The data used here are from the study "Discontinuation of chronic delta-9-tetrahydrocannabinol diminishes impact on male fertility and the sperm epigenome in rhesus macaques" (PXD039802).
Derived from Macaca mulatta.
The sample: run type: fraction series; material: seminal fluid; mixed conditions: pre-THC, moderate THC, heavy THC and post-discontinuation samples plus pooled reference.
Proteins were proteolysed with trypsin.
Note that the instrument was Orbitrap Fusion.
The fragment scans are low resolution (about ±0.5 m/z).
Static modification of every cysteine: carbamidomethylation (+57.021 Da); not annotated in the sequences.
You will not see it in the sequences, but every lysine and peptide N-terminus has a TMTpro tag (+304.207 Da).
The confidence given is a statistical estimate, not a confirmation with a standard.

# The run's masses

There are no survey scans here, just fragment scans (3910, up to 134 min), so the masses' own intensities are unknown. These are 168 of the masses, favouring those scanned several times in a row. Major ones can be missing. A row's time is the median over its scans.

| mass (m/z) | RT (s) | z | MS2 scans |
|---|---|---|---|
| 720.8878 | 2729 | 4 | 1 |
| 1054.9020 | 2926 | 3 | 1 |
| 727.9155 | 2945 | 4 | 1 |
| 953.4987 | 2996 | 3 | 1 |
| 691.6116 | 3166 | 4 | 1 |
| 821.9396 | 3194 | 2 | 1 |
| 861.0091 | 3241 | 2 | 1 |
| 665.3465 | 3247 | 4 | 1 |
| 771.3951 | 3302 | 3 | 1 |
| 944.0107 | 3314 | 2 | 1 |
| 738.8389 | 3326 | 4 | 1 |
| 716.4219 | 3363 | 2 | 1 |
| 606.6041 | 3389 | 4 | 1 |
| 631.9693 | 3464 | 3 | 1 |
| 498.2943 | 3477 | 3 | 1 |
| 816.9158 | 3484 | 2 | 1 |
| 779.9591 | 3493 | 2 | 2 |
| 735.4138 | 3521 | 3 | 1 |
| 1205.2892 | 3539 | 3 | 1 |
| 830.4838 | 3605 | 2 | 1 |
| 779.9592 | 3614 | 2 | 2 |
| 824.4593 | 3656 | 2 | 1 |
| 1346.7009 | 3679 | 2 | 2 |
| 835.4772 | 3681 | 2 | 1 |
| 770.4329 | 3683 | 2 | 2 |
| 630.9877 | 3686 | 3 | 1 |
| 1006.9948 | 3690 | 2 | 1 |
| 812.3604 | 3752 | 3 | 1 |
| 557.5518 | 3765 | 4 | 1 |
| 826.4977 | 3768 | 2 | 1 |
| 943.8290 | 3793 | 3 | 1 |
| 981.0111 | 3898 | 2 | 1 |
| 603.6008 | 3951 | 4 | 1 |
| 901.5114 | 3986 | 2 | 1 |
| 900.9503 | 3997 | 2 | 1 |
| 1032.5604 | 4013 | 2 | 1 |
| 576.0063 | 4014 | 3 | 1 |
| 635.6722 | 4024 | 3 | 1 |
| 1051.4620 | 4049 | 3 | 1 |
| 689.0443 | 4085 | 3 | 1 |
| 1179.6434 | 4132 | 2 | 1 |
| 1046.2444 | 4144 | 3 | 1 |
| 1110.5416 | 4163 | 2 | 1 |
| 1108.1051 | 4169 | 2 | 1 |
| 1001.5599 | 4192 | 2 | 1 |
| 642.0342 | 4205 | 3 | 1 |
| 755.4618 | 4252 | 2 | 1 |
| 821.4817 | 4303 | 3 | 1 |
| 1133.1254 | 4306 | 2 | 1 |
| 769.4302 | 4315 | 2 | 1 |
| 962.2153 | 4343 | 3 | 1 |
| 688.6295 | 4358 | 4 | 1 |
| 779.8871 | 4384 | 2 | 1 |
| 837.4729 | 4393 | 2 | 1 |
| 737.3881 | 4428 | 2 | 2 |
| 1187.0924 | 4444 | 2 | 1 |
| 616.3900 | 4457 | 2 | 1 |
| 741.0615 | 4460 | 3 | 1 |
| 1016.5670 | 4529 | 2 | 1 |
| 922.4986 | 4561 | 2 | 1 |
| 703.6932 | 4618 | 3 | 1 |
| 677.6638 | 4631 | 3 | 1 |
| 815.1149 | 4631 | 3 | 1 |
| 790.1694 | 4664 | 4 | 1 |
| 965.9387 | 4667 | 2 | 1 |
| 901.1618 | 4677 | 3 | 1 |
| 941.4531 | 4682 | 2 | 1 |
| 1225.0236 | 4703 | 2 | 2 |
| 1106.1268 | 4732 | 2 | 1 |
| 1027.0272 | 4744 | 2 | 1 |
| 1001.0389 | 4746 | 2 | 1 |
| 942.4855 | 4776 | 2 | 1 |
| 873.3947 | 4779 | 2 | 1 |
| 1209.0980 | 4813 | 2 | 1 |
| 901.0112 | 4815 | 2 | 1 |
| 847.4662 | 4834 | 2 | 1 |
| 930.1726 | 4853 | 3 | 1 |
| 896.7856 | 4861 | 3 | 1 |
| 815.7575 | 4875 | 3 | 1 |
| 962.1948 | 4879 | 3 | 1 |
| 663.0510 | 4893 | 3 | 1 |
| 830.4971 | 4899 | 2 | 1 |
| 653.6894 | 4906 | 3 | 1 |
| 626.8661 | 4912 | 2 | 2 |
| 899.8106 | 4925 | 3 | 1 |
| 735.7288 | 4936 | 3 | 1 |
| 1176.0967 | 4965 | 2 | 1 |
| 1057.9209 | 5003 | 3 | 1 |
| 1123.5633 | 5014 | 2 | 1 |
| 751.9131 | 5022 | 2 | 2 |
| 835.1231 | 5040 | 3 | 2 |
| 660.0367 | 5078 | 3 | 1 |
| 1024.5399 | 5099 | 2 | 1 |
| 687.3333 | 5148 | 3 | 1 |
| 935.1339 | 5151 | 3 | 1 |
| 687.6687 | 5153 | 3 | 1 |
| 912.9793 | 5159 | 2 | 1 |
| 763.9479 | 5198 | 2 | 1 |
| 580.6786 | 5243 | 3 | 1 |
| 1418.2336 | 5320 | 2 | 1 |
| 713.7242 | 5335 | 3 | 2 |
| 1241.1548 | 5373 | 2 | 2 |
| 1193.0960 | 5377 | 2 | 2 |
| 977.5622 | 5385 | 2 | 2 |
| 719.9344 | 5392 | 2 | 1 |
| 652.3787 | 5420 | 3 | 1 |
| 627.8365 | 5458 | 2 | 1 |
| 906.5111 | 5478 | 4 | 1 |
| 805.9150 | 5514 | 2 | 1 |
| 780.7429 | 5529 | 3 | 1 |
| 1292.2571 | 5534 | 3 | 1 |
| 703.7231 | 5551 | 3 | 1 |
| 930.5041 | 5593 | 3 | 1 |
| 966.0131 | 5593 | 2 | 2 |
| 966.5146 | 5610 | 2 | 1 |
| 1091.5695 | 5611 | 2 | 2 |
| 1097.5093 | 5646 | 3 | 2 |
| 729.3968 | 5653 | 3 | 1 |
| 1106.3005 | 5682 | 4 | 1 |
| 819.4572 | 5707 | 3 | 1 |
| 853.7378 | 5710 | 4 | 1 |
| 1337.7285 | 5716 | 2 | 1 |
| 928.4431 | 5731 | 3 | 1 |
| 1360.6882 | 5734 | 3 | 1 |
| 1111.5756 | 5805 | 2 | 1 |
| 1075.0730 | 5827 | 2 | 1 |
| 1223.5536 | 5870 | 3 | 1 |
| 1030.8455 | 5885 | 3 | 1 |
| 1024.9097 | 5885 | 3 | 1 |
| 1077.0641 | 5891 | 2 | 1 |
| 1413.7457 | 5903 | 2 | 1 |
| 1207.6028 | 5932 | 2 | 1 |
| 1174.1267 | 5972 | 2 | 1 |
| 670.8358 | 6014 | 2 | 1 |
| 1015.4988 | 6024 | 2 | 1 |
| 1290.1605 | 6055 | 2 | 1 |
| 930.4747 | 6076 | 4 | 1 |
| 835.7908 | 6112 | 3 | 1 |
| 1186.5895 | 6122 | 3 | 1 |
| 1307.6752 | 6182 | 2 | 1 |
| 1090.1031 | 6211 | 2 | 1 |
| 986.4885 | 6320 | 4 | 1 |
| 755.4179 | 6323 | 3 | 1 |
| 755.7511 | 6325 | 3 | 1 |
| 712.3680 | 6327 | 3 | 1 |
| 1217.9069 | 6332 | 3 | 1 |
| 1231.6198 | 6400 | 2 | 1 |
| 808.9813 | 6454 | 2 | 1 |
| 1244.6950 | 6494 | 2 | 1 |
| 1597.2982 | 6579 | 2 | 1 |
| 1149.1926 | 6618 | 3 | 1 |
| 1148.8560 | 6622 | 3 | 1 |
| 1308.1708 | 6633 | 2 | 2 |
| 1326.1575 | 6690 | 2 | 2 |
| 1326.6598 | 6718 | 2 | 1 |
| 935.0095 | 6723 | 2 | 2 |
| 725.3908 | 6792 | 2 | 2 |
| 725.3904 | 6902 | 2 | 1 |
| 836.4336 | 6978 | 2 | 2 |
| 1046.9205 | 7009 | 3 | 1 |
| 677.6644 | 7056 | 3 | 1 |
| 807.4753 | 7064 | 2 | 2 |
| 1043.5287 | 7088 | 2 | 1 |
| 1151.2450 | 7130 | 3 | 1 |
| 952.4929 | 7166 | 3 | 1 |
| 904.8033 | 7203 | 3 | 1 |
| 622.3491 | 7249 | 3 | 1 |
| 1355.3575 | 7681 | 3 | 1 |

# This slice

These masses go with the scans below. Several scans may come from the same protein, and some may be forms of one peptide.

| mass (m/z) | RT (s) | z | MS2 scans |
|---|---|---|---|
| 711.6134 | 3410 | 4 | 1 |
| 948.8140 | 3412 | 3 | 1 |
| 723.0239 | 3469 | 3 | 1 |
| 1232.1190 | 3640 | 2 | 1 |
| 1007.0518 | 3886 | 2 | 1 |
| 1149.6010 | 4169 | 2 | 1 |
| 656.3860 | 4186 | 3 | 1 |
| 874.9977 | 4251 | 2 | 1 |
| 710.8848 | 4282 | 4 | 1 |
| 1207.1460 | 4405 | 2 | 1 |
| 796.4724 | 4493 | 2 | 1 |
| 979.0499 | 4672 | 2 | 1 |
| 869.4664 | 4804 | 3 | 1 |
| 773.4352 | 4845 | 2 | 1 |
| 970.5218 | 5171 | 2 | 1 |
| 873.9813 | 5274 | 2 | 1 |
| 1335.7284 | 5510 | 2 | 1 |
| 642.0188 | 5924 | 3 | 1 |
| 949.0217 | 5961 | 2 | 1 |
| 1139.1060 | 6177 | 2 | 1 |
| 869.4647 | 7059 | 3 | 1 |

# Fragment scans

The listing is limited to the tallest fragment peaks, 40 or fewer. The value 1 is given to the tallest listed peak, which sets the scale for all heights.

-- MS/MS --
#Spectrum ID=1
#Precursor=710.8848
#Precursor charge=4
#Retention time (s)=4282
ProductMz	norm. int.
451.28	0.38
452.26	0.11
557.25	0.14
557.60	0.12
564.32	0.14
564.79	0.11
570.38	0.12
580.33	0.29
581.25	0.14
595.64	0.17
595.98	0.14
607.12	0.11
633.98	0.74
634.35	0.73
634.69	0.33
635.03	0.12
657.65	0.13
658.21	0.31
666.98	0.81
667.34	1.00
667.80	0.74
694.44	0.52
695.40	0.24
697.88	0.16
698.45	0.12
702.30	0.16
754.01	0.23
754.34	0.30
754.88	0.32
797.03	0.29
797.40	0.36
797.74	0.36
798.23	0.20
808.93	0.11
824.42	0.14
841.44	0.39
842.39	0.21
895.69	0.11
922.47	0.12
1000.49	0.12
Labelled peaks: 451.28 [y1], 580.33 [y2], 694.44 [y3], 841.44 [y4], 564.79 [b4²⁺], 697.88 [b6²⁺], 557.60 [b8³⁺], 633.98 [b10³⁺], 1000.49 [b11²⁺], 667.34 [b11³⁺], 754.34 [b13³⁺], 824.42 [y4-NH3], 922.47 [y5-H2O], 452.26 [y1 13C], 581.25 [y2 13C], 695.40 [y3 13C], 842.39 [y4 13C]
Top candidate: EVYKEHFQDDVFNEK as its M+1 isotope
Match confidence: 98%
From: Nicotinamide phosphoribosyltransferase (NAMPT, H9EW35)

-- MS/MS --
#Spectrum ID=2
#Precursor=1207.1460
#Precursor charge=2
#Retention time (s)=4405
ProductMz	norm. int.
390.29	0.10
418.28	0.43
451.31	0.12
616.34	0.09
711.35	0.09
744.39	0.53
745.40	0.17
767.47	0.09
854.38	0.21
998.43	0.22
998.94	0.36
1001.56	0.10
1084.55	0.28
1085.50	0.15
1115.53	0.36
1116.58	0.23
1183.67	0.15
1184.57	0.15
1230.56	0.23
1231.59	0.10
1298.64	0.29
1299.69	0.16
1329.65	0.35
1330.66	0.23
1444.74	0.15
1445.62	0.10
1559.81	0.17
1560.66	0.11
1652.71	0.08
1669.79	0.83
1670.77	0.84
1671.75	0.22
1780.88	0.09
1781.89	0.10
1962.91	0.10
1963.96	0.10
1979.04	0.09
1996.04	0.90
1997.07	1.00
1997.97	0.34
Labelled peaks: 451.31 [y1], 767.47 [y4], 854.38 [y5], 1001.56 [y6], 1115.53 [y7], 1230.56 [y8], 1329.65 [y9], 1444.74 [y10], 1669.79 [y12], 1996.04 [y15], 998.94 [y15²⁺], 418.28 [b1], 616.34 [b3], 744.39 [b4], 1084.55 [b7], 1183.67 [b8], 1298.64 [b9], 1559.81 [b11], 1962.91 [b15], 1652.71 [y12-NH3], 1780.88 [y13-NH3], 390.29 [a1], 745.40 [b4 13C], 1085.50 [b7 13C], 1116.58 [y7 13C], 1184.57 [b8 13C], 1231.59 [y8 13C], 1299.69 [b9 13C], 1330.66 [y9 13C], 1445.62 [y10 13C], 1560.66 [b11 13C], 1670.77 [y12 13C], 1781.89 [y13-NH3 13C], 1963.96 [b15 13C], 1997.07 [y15 13C]
Top candidate: LPTQPQDVDNFSSTQK
Match confidence: 99%
From: Afamin (AFM, A0A5F7ZHW4)

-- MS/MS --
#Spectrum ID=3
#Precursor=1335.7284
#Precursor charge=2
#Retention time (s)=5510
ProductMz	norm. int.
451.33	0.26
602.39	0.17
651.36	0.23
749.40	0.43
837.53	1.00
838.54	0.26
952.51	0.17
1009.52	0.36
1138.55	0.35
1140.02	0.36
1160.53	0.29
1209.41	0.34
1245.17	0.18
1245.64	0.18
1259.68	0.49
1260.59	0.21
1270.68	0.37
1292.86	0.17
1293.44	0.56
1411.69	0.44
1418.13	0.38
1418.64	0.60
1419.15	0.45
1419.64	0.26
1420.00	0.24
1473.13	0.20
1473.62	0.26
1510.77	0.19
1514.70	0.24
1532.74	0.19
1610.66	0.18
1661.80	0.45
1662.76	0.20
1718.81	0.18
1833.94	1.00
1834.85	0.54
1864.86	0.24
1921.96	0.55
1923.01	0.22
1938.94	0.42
Labelled peaks: 451.33 [y1], 651.36 [y3], 837.53 [y5], 952.51 [y6], 1009.52 [y7], 1138.55 [y8], 1411.69 [y11], 1510.77 [y12], 1864.86 [y15], 1921.96 [y16], 1140.02 [y19²⁺], 602.39 [b3], 749.40 [b4], 1160.53 [b8], 1259.68 [b9], 1532.74 [b12], 1661.80 [b13], 1718.81 [b14], 1833.94 [b15], 1514.70 [b12-H2O], 838.54 [y5 13C], 1260.59 [b9 13C], 1662.76 [b13 13C], 1834.85 [b15 13C], 1923.01 [y16 13C]
Top candidate: SPIFGPQEVSSVEGN[Deamidated]SVSIK
Match confidence: 98%
From: Polymeric immunoglobulin receptor (PIGR, F6WY82)

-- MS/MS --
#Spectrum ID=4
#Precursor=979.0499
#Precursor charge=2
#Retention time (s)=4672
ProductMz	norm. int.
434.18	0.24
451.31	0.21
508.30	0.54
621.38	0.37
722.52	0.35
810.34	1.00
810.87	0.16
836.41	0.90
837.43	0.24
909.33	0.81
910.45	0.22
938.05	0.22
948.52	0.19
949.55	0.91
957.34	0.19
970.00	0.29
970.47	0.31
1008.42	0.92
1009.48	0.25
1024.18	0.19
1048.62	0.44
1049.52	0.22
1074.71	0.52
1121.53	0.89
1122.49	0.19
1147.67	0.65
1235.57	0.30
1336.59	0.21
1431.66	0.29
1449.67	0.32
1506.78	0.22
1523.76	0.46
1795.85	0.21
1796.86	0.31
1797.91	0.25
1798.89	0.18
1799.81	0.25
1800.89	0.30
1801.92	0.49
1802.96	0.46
Labelled peaks: 451.31 [y1], 508.30 [y2], 621.38 [y3], 722.52 [y4], 836.41 [y5], 949.55 [y6], 1048.62 [y7], 1147.67 [y8], 1523.76 [y11], 434.18 [b1], 810.34 [b4], 909.33 [b5], 1008.42 [b6], 1121.53 [b7], 1235.57 [b8], 1336.59 [b9], 1449.67 [b10], 1506.78 [b11], 1431.66 [b10-H2O], 970.47 [precursor-H2O²⁺], 837.43 [y5 13C], 910.45 [b5 13C], 1009.48 [b6 13C], 1049.52 [y7 13C], 1122.49 [b7 13C]
Top candidate: ETCDVVINTLGK
Match confidence: 99%
From: Polymeric immunoglobulin receptor (PIGR, F6WY82)

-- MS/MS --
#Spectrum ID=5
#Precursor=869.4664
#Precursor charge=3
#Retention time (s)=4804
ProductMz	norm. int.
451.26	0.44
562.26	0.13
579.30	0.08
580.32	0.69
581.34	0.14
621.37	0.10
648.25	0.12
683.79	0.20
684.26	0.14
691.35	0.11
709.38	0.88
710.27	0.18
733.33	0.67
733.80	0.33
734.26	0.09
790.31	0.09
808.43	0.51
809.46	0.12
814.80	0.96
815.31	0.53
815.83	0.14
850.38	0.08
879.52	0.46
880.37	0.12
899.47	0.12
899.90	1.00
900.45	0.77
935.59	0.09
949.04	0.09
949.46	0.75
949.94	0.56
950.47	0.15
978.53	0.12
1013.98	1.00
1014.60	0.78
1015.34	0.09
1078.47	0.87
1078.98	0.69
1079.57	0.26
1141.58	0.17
Labelled peaks: 451.26 [y1], 580.32 [y2], 709.38 [y3], 808.43 [y4], 879.52 [y5], 978.53 [y6], 1141.58 [y7], 648.25 [b9²⁺], 683.79 [b10²⁺], 733.33 [b11²⁺], 814.80 [b12²⁺], 899.90 [b14²⁺], 949.46 [b15²⁺], 1013.98 [b16²⁺], 1078.47 [b17²⁺], 691.35 [y3-H2O], 562.26 [b7²⁺ or y2-H2O], 581.34 [y2 13C], 710.27 [y3 13C], 809.46 [y4 13C], 880.37 [y5 13C]
Top candidate: QGHFYGETAAVYVAVEEK
Match confidence: 99%
From: Polymeric immunoglobulin receptor (PIGR, F6WY82)

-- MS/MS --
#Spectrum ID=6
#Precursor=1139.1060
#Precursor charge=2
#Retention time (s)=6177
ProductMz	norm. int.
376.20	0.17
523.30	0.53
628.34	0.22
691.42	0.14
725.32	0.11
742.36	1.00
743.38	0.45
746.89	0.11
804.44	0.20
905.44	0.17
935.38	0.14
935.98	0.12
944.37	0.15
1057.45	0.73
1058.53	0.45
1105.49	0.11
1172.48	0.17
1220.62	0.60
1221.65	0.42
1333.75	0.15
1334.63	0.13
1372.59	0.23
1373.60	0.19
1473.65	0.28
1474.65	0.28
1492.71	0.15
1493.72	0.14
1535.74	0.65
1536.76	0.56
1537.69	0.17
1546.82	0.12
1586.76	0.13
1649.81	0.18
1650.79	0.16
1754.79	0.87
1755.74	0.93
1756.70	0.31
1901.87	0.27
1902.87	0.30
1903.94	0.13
Labelled peaks: 628.34 [y6], 742.36 [y7], 944.37 [y9], 1057.45 [y10], 1172.48 [y11], 1372.59 [y13], 1473.65 [y14], 1586.76 [y15], 1754.79 [y17], 1901.87 [y18], 376.20 [b1], 523.30 [b2], 691.42 [b4], 804.44 [b5], 905.44 [b6], 1105.49 [b8], 1220.62 [b9], 1333.75 [b10], 1535.74 [b12], 1649.81 [b13], 725.32 [y7-NH3], 743.38 [y7 13C], 1058.53 [y10 13C], 1221.65 [b9 13C], 1334.63 [b10 13C], 1373.60 [y13 13C], 1474.65 [y14 13C], 1536.76 [b12 13C], 1650.79 [b13 13C], 1755.74 [y17 13C], 1902.87 [y18 13C]
Top candidate: AFPALTSLDLSDNPGLGER
Match confidence: 99%
From: Monocyte differentiation antigen CD14 (EGK_16922, G7MUY7)

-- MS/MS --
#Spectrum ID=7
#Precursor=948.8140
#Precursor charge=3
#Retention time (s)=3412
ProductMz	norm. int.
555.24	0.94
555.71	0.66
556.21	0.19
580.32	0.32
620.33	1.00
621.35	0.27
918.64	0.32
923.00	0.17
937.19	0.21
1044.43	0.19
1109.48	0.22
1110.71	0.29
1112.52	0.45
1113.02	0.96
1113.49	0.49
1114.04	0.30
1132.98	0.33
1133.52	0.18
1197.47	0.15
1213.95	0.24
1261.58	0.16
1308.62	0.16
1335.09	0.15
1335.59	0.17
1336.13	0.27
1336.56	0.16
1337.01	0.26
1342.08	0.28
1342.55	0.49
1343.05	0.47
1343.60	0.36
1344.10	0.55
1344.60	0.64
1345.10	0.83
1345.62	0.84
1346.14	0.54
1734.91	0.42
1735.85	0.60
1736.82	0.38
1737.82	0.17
Labelled peaks: 580.32 [y2], 1109.48 [y7], 555.24 [y7²⁺], 1044.43 [y16²⁺], 1113.02 [y17²⁺], 1213.95 [y19²⁺], 620.33 [b3], 1734.91 [b13], 1132.98 [b18²⁺], 1197.47 [b19²⁺], 1345.62 [b9-H2O], 1335.59 [y10-NH3 or a9], 621.35 [b3 13C]
Top candidate: LSDHGLYLCQAGDGSNRDEK as its M+1 isotope
Match confidence: 40%
Next best: LSDHGLYLCQ[Deamidated]AGDGSNRDEK - 10%; LSDHGLYLCQAGDGSN[Deamidated]RDEK - 5%
From: Polymeric immunoglobulin receptor (PIGR, F6WY82), if the peptide is right

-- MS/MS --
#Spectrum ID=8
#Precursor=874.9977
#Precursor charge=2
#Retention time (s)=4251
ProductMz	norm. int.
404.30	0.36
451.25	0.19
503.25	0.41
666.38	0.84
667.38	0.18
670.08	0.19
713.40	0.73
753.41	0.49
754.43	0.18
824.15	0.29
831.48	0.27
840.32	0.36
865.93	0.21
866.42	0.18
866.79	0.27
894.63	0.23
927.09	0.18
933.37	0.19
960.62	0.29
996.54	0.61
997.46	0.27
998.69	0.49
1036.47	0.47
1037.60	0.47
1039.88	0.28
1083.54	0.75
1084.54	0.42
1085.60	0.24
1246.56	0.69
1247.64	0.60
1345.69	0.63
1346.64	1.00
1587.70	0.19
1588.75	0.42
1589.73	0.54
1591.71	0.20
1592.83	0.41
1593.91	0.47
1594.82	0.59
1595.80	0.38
Labelled peaks: 503.25 [y5], 713.40 [y7], 996.54 [y10], 1083.54 [y11], 1246.56 [y12], 1345.69 [y13], 404.30 [b1], 666.38 [b3], 753.41 [b4], 1036.47 [b7], 865.93 [precursor-H2O²⁺], 866.79 [precursor-NH3²⁺], 667.38 [b3 13C], 754.43 [b4 13C], 997.46 [y10 13C], 1084.54 [y11 13C], 1247.64 [y12 13C]
Top candidate: VVYSPGEPLAGTVR
Match confidence: 90%
From: Arrestin domain-containing protein 1 (ARRDC1, H9ZFD9)

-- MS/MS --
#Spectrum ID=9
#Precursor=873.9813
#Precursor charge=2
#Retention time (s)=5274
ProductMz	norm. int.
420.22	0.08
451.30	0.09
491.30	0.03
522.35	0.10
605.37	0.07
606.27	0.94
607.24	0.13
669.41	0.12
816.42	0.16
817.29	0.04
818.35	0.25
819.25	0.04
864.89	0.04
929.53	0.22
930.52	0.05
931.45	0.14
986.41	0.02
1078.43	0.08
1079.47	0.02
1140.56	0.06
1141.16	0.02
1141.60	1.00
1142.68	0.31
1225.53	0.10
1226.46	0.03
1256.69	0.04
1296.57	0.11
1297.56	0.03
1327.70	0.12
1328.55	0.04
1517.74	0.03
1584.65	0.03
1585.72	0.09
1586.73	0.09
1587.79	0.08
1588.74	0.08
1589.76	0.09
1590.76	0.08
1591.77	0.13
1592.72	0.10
Labelled peaks: 451.30 [y1], 522.35 [y2], 669.41 [y3], 816.42 [y4], 929.53 [y5], 1141.60 [y7], 1256.69 [y8], 1327.70 [y9], 420.22 [b1], 491.30 [b2], 606.27 [b3], 818.35 [b5], 931.45 [b6], 1078.43 [b7], 1225.53 [b8], 1296.57 [b9], 864.89 [precursor-H2O²⁺], 607.24 [b3 13C], 817.29 [y4 13C], 819.25 [b5 13C], 930.52 [y5 13C], 1079.47 [b7 13C], 1142.68 [y7 13C], 1226.46 [b8 13C], 1297.56 [b9 13C], 1328.55 [y9 13C]
Top candidate: DADPDIFFAK
Match confidence: 99%
From: Afamin (AFM, A0A5F7ZHW4)

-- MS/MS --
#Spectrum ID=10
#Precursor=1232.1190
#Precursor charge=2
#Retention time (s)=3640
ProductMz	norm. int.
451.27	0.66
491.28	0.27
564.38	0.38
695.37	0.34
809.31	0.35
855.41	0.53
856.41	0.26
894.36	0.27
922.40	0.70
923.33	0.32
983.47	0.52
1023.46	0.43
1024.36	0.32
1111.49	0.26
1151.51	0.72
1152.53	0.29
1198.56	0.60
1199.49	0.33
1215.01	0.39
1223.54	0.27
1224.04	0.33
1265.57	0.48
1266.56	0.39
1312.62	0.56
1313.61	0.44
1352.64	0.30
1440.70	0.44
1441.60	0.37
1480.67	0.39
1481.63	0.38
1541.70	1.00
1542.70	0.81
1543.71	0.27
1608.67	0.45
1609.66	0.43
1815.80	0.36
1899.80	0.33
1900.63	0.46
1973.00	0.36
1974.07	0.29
Labelled peaks: 451.27 [y1], 564.38 [y2], 695.37 [y3], 855.41 [y4], 983.47 [y5], 1111.49 [y6], 1198.56 [y7], 1312.62 [y8], 1440.70 [y9], 1541.70 [y10], 1973.00 [y14], 491.28 [b2], 809.31 [b5], 922.40 [b6], 1023.46 [b7], 1151.51 [b8], 1265.57 [b9], 1352.64 [b10], 1480.67 [b11], 1608.67 [b12], 1899.80 [b14], 894.36 [a6], 1224.04 [precursor-NH3²⁺], 856.41 [y4 13C], 923.33 [b6 13C], 1024.36 [b7 13C], 1152.53 [b8 13C], 1199.49 [y7 13C], 1266.56 [b9 13C], 1313.61 [y8 13C], 1441.60 [y9 13C], 1481.63 [b11 13C], 1542.70 [y10 13C], 1609.66 [b12 13C], 1900.63 [b14 13C], 1974.07 [y14 13C]
Top candidate: GEGTCITQNSQQCMLK
Match confidence: 99%
From: Acrosomal vesicle protein 1 (ACRV1, F6VYA2)

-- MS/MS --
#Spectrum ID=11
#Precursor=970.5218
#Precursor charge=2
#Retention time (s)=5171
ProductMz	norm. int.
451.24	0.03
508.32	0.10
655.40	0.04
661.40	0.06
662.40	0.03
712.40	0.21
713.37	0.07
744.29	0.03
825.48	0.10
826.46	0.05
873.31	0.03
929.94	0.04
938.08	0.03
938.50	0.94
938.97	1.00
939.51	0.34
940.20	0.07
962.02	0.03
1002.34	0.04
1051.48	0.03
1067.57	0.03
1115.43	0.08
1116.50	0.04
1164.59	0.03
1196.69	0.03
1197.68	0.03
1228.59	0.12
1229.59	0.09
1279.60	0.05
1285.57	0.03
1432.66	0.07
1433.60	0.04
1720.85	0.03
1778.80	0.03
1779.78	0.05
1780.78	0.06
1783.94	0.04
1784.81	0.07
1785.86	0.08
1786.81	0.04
Labelled peaks: 451.24 [y1], 508.32 [y2], 655.40 [y3], 712.40 [y4], 825.48 [y5], 938.50 [y6], 1067.57 [y7], 1196.69 [y8], 744.29 [b3], 873.31 [b4], 1002.34 [b5], 1115.43 [b6], 1228.59 [b7], 1285.57 [b8], 1432.66 [b9], 713.37 [y4 13C], 826.46 [y5 13C], 1116.50 [b6 13C], 1229.59 [b7 13C], 1433.60 [b9 13C]
Top candidate: YM[Oxidation]EEEILGFGK
Match confidence: 99%
From: Acrosin-binding protein (EGK_03281, A0A8J8Y1G7)

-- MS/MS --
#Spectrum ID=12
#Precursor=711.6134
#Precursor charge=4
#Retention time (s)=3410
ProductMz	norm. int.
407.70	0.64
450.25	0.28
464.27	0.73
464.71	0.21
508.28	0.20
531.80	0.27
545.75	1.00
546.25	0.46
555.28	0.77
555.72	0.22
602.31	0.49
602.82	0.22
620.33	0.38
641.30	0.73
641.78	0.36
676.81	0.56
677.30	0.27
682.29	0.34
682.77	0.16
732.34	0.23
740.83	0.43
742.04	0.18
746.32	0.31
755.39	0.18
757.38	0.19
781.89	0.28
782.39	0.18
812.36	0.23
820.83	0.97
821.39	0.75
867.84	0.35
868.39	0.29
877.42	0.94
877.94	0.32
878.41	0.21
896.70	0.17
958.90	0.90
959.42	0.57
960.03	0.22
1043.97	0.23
Labelled peaks: 676.81 [y10²⁺], 740.83 [y11²⁺], 820.83 [y12²⁺], 877.42 [y13²⁺], 958.90 [y14²⁺], 1043.97 [y16²⁺], 620.33 [b3], 757.38 [b4], 407.70 [b5²⁺], 464.27 [b6²⁺], 545.75 [b7²⁺], 602.82 [b8²⁺], 682.29 [b9²⁺], 746.32 [b10²⁺], 781.89 [b11²⁺], 867.84 [b13²⁺], 896.70 [b14²⁺]
Top candidate: LSDHGLYLCQAGDGSNRDEK
Match confidence: 99%
From: Polymeric immunoglobulin receptor (PIGR, F6WY82)

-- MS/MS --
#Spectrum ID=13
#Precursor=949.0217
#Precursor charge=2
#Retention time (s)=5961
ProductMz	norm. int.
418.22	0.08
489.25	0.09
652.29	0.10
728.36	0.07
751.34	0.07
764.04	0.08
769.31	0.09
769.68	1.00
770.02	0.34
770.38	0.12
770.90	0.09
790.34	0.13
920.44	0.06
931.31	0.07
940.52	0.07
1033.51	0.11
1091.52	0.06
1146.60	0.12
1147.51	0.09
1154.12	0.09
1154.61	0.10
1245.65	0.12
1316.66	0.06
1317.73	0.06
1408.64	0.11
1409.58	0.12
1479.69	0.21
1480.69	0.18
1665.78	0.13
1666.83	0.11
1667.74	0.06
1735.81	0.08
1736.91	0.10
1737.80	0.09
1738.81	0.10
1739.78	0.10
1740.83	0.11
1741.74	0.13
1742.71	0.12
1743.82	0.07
Labelled peaks: 652.29 [y6], 751.34 [y7], 1091.52 [y10], 1408.64 [y13], 1479.69 [y14], 418.22 [b1], 489.25 [b2], 920.44 [b6], 1033.51 [b7], 1146.60 [b8], 1245.65 [b9], 1316.66 [b10], 1665.78 [b13], 1147.51 [b8 13C], 1317.73 [b10 13C], 1409.58 [y13 13C], 1480.69 [y14 13C], 1666.83 [b13 13C]
Top candidate: LASTENIIVASFDGR
Match confidence: 99%
From: Dipeptidyl peptidase 4 (DPP4, F6VRB0)

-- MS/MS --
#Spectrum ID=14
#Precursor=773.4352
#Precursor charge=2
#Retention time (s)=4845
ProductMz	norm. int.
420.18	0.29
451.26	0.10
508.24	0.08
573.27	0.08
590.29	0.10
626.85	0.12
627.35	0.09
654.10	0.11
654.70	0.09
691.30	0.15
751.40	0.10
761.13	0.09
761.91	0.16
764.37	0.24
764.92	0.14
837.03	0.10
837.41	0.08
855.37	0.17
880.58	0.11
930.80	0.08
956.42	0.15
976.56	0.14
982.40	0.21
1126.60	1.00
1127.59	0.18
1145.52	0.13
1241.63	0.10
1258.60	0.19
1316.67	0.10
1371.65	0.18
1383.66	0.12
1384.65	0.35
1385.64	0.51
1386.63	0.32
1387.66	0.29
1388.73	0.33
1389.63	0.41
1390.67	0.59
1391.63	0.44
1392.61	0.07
Labelled peaks: 855.37 [y6], 956.42 [y7], 1126.60 [y9], 420.18 [b1], 590.29 [b3], 691.30 [b4], 982.40 [b6], 1145.52 [b7], 1258.60 [b8], 1371.65 [b9], 1241.63 [b8-NH3], 764.37 [precursor-H2O²⁺], 1127.59 [y9 13C]
Top candidate: DGLTYQYLIR
Match confidence: 99%
From: Afamin (AFM, A0A5F7ZHW4)

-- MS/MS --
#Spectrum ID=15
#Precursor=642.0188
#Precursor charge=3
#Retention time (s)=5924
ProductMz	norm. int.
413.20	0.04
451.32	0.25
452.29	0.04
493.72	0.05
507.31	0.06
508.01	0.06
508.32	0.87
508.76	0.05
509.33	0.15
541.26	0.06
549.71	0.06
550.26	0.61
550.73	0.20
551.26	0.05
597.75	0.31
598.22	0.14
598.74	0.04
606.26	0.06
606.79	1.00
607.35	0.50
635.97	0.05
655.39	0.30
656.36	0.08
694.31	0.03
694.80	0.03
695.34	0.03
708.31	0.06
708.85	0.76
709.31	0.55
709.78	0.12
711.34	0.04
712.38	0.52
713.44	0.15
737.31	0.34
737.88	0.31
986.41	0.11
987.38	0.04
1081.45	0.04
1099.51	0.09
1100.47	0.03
Relative to scan 11, the neutral mass is about 15.99 Da lighter. The peaks in common include that scan's y1, y2, y3 and y4. Shifted by that mass: that scan's b5 to 986.41, b6 to 1099.51.
Labelled peaks: 451.32 [y1], 508.32 [y2], 655.39 [y3], 712.38 [y4], 413.20 [y5²⁺], 986.41 [b5], 493.72 [b5²⁺], 1099.51 [b6], 550.26 [b6²⁺], 606.79 [b7²⁺], 708.85 [b9²⁺], 737.31 [b10²⁺], 694.31 [y4-H2O], 1081.45 [b6-H2O], 541.26 [b6-H2O²⁺], 597.75 [b7-H2O²⁺], 452.29 [y1 13C], 656.36 [y3 13C], 713.44 [y4 13C], 987.38 [b5 13C], 1100.47 [b6 13C]
Top candidate: YMEEEILGFGK
Match confidence: 99%
From: Acrosin-binding protein (EGK_03281, A0A8J8Y1G7)

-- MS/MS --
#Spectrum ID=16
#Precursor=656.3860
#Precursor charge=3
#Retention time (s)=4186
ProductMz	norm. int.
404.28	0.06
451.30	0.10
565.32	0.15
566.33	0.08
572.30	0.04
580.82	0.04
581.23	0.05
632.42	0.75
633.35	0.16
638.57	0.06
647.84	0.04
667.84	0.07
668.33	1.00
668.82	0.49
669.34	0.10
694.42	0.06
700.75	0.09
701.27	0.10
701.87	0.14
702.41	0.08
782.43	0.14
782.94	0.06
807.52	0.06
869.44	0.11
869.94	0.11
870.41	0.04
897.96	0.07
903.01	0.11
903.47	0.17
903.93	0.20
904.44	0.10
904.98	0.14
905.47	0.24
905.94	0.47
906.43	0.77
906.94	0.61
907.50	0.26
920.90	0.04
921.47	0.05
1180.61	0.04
Labelled peaks: 451.30 [y1], 565.32 [y2], 694.42 [y3], 807.52 [y4], 668.33 [y9²⁺], 782.43 [y11²⁺], 404.28 [b1], 632.42 [b3], 580.82 [b8²⁺], 701.87 [b10²⁺], 633.35 [b3 13C]
Top candidate: VLDSGVREIENK
Match confidence: 99%
From: Polymeric immunoglobulin receptor (PIGR, F6WY82)

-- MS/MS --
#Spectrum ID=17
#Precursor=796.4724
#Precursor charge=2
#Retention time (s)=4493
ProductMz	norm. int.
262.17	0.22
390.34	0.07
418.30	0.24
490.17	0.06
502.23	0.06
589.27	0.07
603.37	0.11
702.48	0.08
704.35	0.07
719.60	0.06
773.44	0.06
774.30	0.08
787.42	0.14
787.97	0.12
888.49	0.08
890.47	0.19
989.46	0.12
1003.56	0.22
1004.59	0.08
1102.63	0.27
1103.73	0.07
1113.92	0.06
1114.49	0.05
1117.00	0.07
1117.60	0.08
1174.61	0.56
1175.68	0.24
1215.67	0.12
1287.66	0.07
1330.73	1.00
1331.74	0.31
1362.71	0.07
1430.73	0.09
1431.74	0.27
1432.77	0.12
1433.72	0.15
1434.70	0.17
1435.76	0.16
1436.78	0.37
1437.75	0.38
Labelled peaks: 262.17 [y2], 490.17 [y4], 589.27 [y5], 702.48 [y6], 888.49 [y8], 989.46 [y9], 1117.60 [y10], 1174.61 [y11], 418.30 [b1], 603.37 [b3], 704.35 [b4], 890.47 [b6], 1003.56 [b7], 1102.63 [b8], 1215.67 [b9], 1330.73 [b10], 773.44 [b5-H2O], 774.30 [b5-NH3], 390.34 [a1], 787.42 [precursor-H2O²⁺], 1004.59 [b7 13C], 1103.73 [b8 13C], 1175.68 [y11 13C], 1331.74 [b10 13C]
Top candidate: IGQTSVLVIDSR
Match confidence: 99%
From: Polymeric immunoglobulin receptor (PIGR, F6WY82)

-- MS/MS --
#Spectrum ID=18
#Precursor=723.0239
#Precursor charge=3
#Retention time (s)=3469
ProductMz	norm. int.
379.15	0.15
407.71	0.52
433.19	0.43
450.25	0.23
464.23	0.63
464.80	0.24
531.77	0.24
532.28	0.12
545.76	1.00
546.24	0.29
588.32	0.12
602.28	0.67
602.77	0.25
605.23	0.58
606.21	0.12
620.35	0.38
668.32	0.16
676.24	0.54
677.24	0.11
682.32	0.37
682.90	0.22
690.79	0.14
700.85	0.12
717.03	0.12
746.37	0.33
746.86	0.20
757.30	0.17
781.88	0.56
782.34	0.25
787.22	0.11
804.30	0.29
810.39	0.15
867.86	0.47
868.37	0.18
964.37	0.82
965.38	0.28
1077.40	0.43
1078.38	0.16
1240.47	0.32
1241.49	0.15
Compared with scan 12, the neutral mass is about 676.37 Da lighter. Shared peaks include scan 12's b5²⁺, b6²⁺, b7²⁺, b8²⁺, b9²⁺, b10²⁺, b11²⁺ and b13²⁺.
Labelled peaks: 433.19 [y4], 605.23 [y6], 676.24 [y7], 804.30 [y8], 964.37 [y9], 1077.40 [y10], 1240.47 [y11], 620.35 [b3], 757.30 [b4], 379.15 [b4²⁺], 407.71 [b5²⁺], 464.23 [b6²⁺], 545.76 [b7²⁺], 602.77 [b8²⁺], 682.32 [b9²⁺], 746.37 [b10²⁺], 781.88 [b11²⁺], 810.39 [b12²⁺], 867.86 [b13²⁺], 668.32 [y12-H2O²⁺], 717.03 [precursor-H2O³⁺], 606.21 [y6 13C], 965.38 [y9 13C], 1078.38 [y10 13C], 1241.49 [y11 13C]
Top candidate: LSDHGLYLCQAGDGSNR
Match confidence: 99%
From: Polymeric immunoglobulin receptor (PIGR, F6WY82)

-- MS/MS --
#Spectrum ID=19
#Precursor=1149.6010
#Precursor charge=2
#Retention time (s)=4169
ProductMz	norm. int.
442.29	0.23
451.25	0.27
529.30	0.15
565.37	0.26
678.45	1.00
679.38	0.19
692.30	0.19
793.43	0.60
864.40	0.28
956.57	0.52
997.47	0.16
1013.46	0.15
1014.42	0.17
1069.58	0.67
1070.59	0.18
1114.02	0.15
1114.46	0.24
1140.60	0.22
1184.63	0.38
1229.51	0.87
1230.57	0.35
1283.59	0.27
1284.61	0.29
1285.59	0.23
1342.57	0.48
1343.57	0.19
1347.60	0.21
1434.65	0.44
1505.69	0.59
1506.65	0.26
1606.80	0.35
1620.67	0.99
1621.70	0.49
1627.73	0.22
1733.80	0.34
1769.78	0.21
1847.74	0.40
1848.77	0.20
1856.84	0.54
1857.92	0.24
Labelled peaks: 451.25 [y1], 565.37 [y2], 678.45 [y3], 793.43 [y4], 956.57 [y5], 1069.58 [y6], 1184.63 [y7], 1347.60 [y8], 1434.65 [y9], 1606.80 [y11], 1769.78 [y12], 1856.84 [y13], 442.29 [b1], 529.30 [b2], 692.30 [b3], 864.40 [b5], 1114.46 [b7], 1229.51 [b8], 1342.57 [b9], 1620.67 [b11], 1733.80 [b12], 1847.74 [b13], 1505.69 [y10 or b10], 1140.60 [precursor-H2O²⁺], 679.38 [y3 13C], 1070.59 [y6 13C], 1230.57 [b8 13C], 1343.57 [b9 13C], 1621.70 [b11 13C], 1848.77 [b13 13C], 1857.92 [y13 13C]
Top candidate: HSYTASYDIYDLNK
Match confidence: 99%
From: Dipeptidyl peptidase 4 (DPP4, F6VRB0)

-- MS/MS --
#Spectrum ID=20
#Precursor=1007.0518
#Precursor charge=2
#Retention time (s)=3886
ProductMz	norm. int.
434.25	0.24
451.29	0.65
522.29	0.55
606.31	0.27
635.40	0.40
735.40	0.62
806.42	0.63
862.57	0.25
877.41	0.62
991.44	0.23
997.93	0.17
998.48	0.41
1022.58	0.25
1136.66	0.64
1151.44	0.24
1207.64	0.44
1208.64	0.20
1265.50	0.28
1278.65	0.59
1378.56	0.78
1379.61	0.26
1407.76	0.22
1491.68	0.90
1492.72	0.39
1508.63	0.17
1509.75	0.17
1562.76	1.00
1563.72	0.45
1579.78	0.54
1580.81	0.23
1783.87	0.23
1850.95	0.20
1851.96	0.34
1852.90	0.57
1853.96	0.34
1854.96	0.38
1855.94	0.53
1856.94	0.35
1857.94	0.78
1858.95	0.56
Labelled peaks: 451.29 [y1], 522.29 [y2], 635.40 [y3], 862.57 [y5], 1022.58 [y6], 1136.66 [y7], 1207.64 [y8], 1278.65 [y9], 1407.76 [y10], 1508.63 [y11], 1579.78 [y12], 434.25 [b1], 606.31 [b3], 735.40 [b4], 806.42 [b5], 877.41 [b6], 991.44 [b7], 1151.44 [b8], 1265.50 [b9], 1378.56 [b10], 1491.68 [b11], 1562.76 [b12], 998.48 [precursor-H2O²⁺], 1208.64 [y8 13C], 1379.61 [b10 13C], 1492.72 [b11 13C], 1509.75 [y11 13C], 1563.72 [b12 13C], 1580.81 [y12 13C]
Top candidate: EATEAANCNLLAK
Match confidence: 99%
From: Alpha-2-HS-glycoprotein (AHSG, F6WRS6)

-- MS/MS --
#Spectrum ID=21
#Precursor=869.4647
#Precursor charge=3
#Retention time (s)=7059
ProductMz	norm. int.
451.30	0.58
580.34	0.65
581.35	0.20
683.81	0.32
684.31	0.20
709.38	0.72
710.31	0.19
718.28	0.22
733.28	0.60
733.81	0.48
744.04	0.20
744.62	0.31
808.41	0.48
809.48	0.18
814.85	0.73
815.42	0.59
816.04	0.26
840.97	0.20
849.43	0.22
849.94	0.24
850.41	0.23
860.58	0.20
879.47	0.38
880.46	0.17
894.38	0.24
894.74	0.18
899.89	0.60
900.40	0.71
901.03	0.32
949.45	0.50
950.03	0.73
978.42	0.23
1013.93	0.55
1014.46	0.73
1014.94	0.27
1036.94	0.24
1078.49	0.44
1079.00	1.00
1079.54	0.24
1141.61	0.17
The same precursor as scan 5, but 38 min later. Shared peaks include that scan's b16²⁺, y1, y2, y3, y4, y5, y6 and y7.
Labelled peaks: 451.30 [y1], 580.34 [y2], 709.38 [y3], 808.41 [y4], 879.47 [y5], 978.42 [y6], 1141.61 [y7], 683.81 [b10²⁺], 733.28 [b11²⁺], 814.85 [b12²⁺], 900.40 [b14²⁺], 949.45 [b15²⁺], 1014.46 [b16²⁺], 1079.00 [b17²⁺], 581.35 [y2 13C], 710.31 [y3 13C], 809.48 [y4 13C], 880.46 [y5 13C]
Top candidate: QGHFYGETAAVYVAVEEK
Match confidence: 90%
From: Polymeric immunoglobulin receptor (PIGR, F6WY82)

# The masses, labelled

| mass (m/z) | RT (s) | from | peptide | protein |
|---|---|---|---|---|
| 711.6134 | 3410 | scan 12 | LSDHGLYLCQAGDGSNRDEK | PIGR |
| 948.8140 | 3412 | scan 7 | LSDHGLYLCQAGDGSNRDEK as its M+1 isotope (only a guess) | PIGR, if the peptide is right |
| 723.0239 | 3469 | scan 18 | LSDHGLYLCQAGDGSNR | PIGR |
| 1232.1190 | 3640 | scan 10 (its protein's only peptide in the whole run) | GEGTCITQNSQQCMLK | ACRV1 (rests on one peptide) |
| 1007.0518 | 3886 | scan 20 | EATEAANCNLLAK | AHSG |
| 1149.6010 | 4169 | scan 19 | HSYTASYDIYDLNK | DPP4 |
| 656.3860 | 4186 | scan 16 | VLDSGVREIENK | PIGR |
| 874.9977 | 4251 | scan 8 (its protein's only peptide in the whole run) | VVYSPGEPLAGTVR | ARRDC1 (rests on one peptide) |
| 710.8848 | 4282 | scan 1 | EVYKEHFQDDVFNEK as its M+1 isotope | NAMPT |
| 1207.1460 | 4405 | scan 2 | LPTQPQDVDNFSSTQK | AFM |
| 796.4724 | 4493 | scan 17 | IGQTSVLVIDSR | PIGR |
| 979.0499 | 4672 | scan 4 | ETCDVVINTLGK | PIGR |
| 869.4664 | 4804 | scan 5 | QGHFYGETAAVYVAVEEK | PIGR |
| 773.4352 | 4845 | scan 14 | DGLTYQYLIR | AFM |
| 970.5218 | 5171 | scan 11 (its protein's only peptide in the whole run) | YM[Oxidation]EEEILGFGK | Acrosin-binding protein (A0A8J8Y1G7) (rests on one peptide) |
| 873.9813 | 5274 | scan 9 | DADPDIFFAK | AFM |
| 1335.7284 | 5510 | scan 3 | SPIFGPQEVSSVEGN[Deamidated]SVSIK | PIGR |
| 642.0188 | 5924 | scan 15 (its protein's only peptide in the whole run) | YMEEEILGFGK | Acrosin-binding protein (A0A8J8Y1G7) (rests on one peptide) |
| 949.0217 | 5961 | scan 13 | LASTENIIVASFDGR | DPP4 |
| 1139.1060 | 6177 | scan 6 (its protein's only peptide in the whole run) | AFPALTSLDLSDNPGLGER | Monocyte differentiation antigen CD14 (G7MUY7) (rests on one peptide) |
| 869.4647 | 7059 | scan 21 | QGHFYGETAAVYVAVEEK | PIGR |

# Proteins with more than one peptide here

- Scans 2, 9 and 14: 3 peptides of Afamin (AFM, A0A5F7ZHW4). These scans cover residues 22-37, 344-353 and 425-434 of its 607 residues.
- Scans 3, 4, 5, 12, 16, 17, 18 and 21: 7 peptides of Polymeric immunoglobulin receptor (PIGR, F6WY82). These scans cover residues 20-39, 169-180, 212-231, 277-288, 548-565 and 586-597 of its 764 residues. Scan 7 may belong here too.
- Scans 13 and 19: 2 peptides of Dipeptidyl peptidase 4 (DPP4, F6VRB0). These scans cover residues 126-139 and 567-581 of its 766 residues.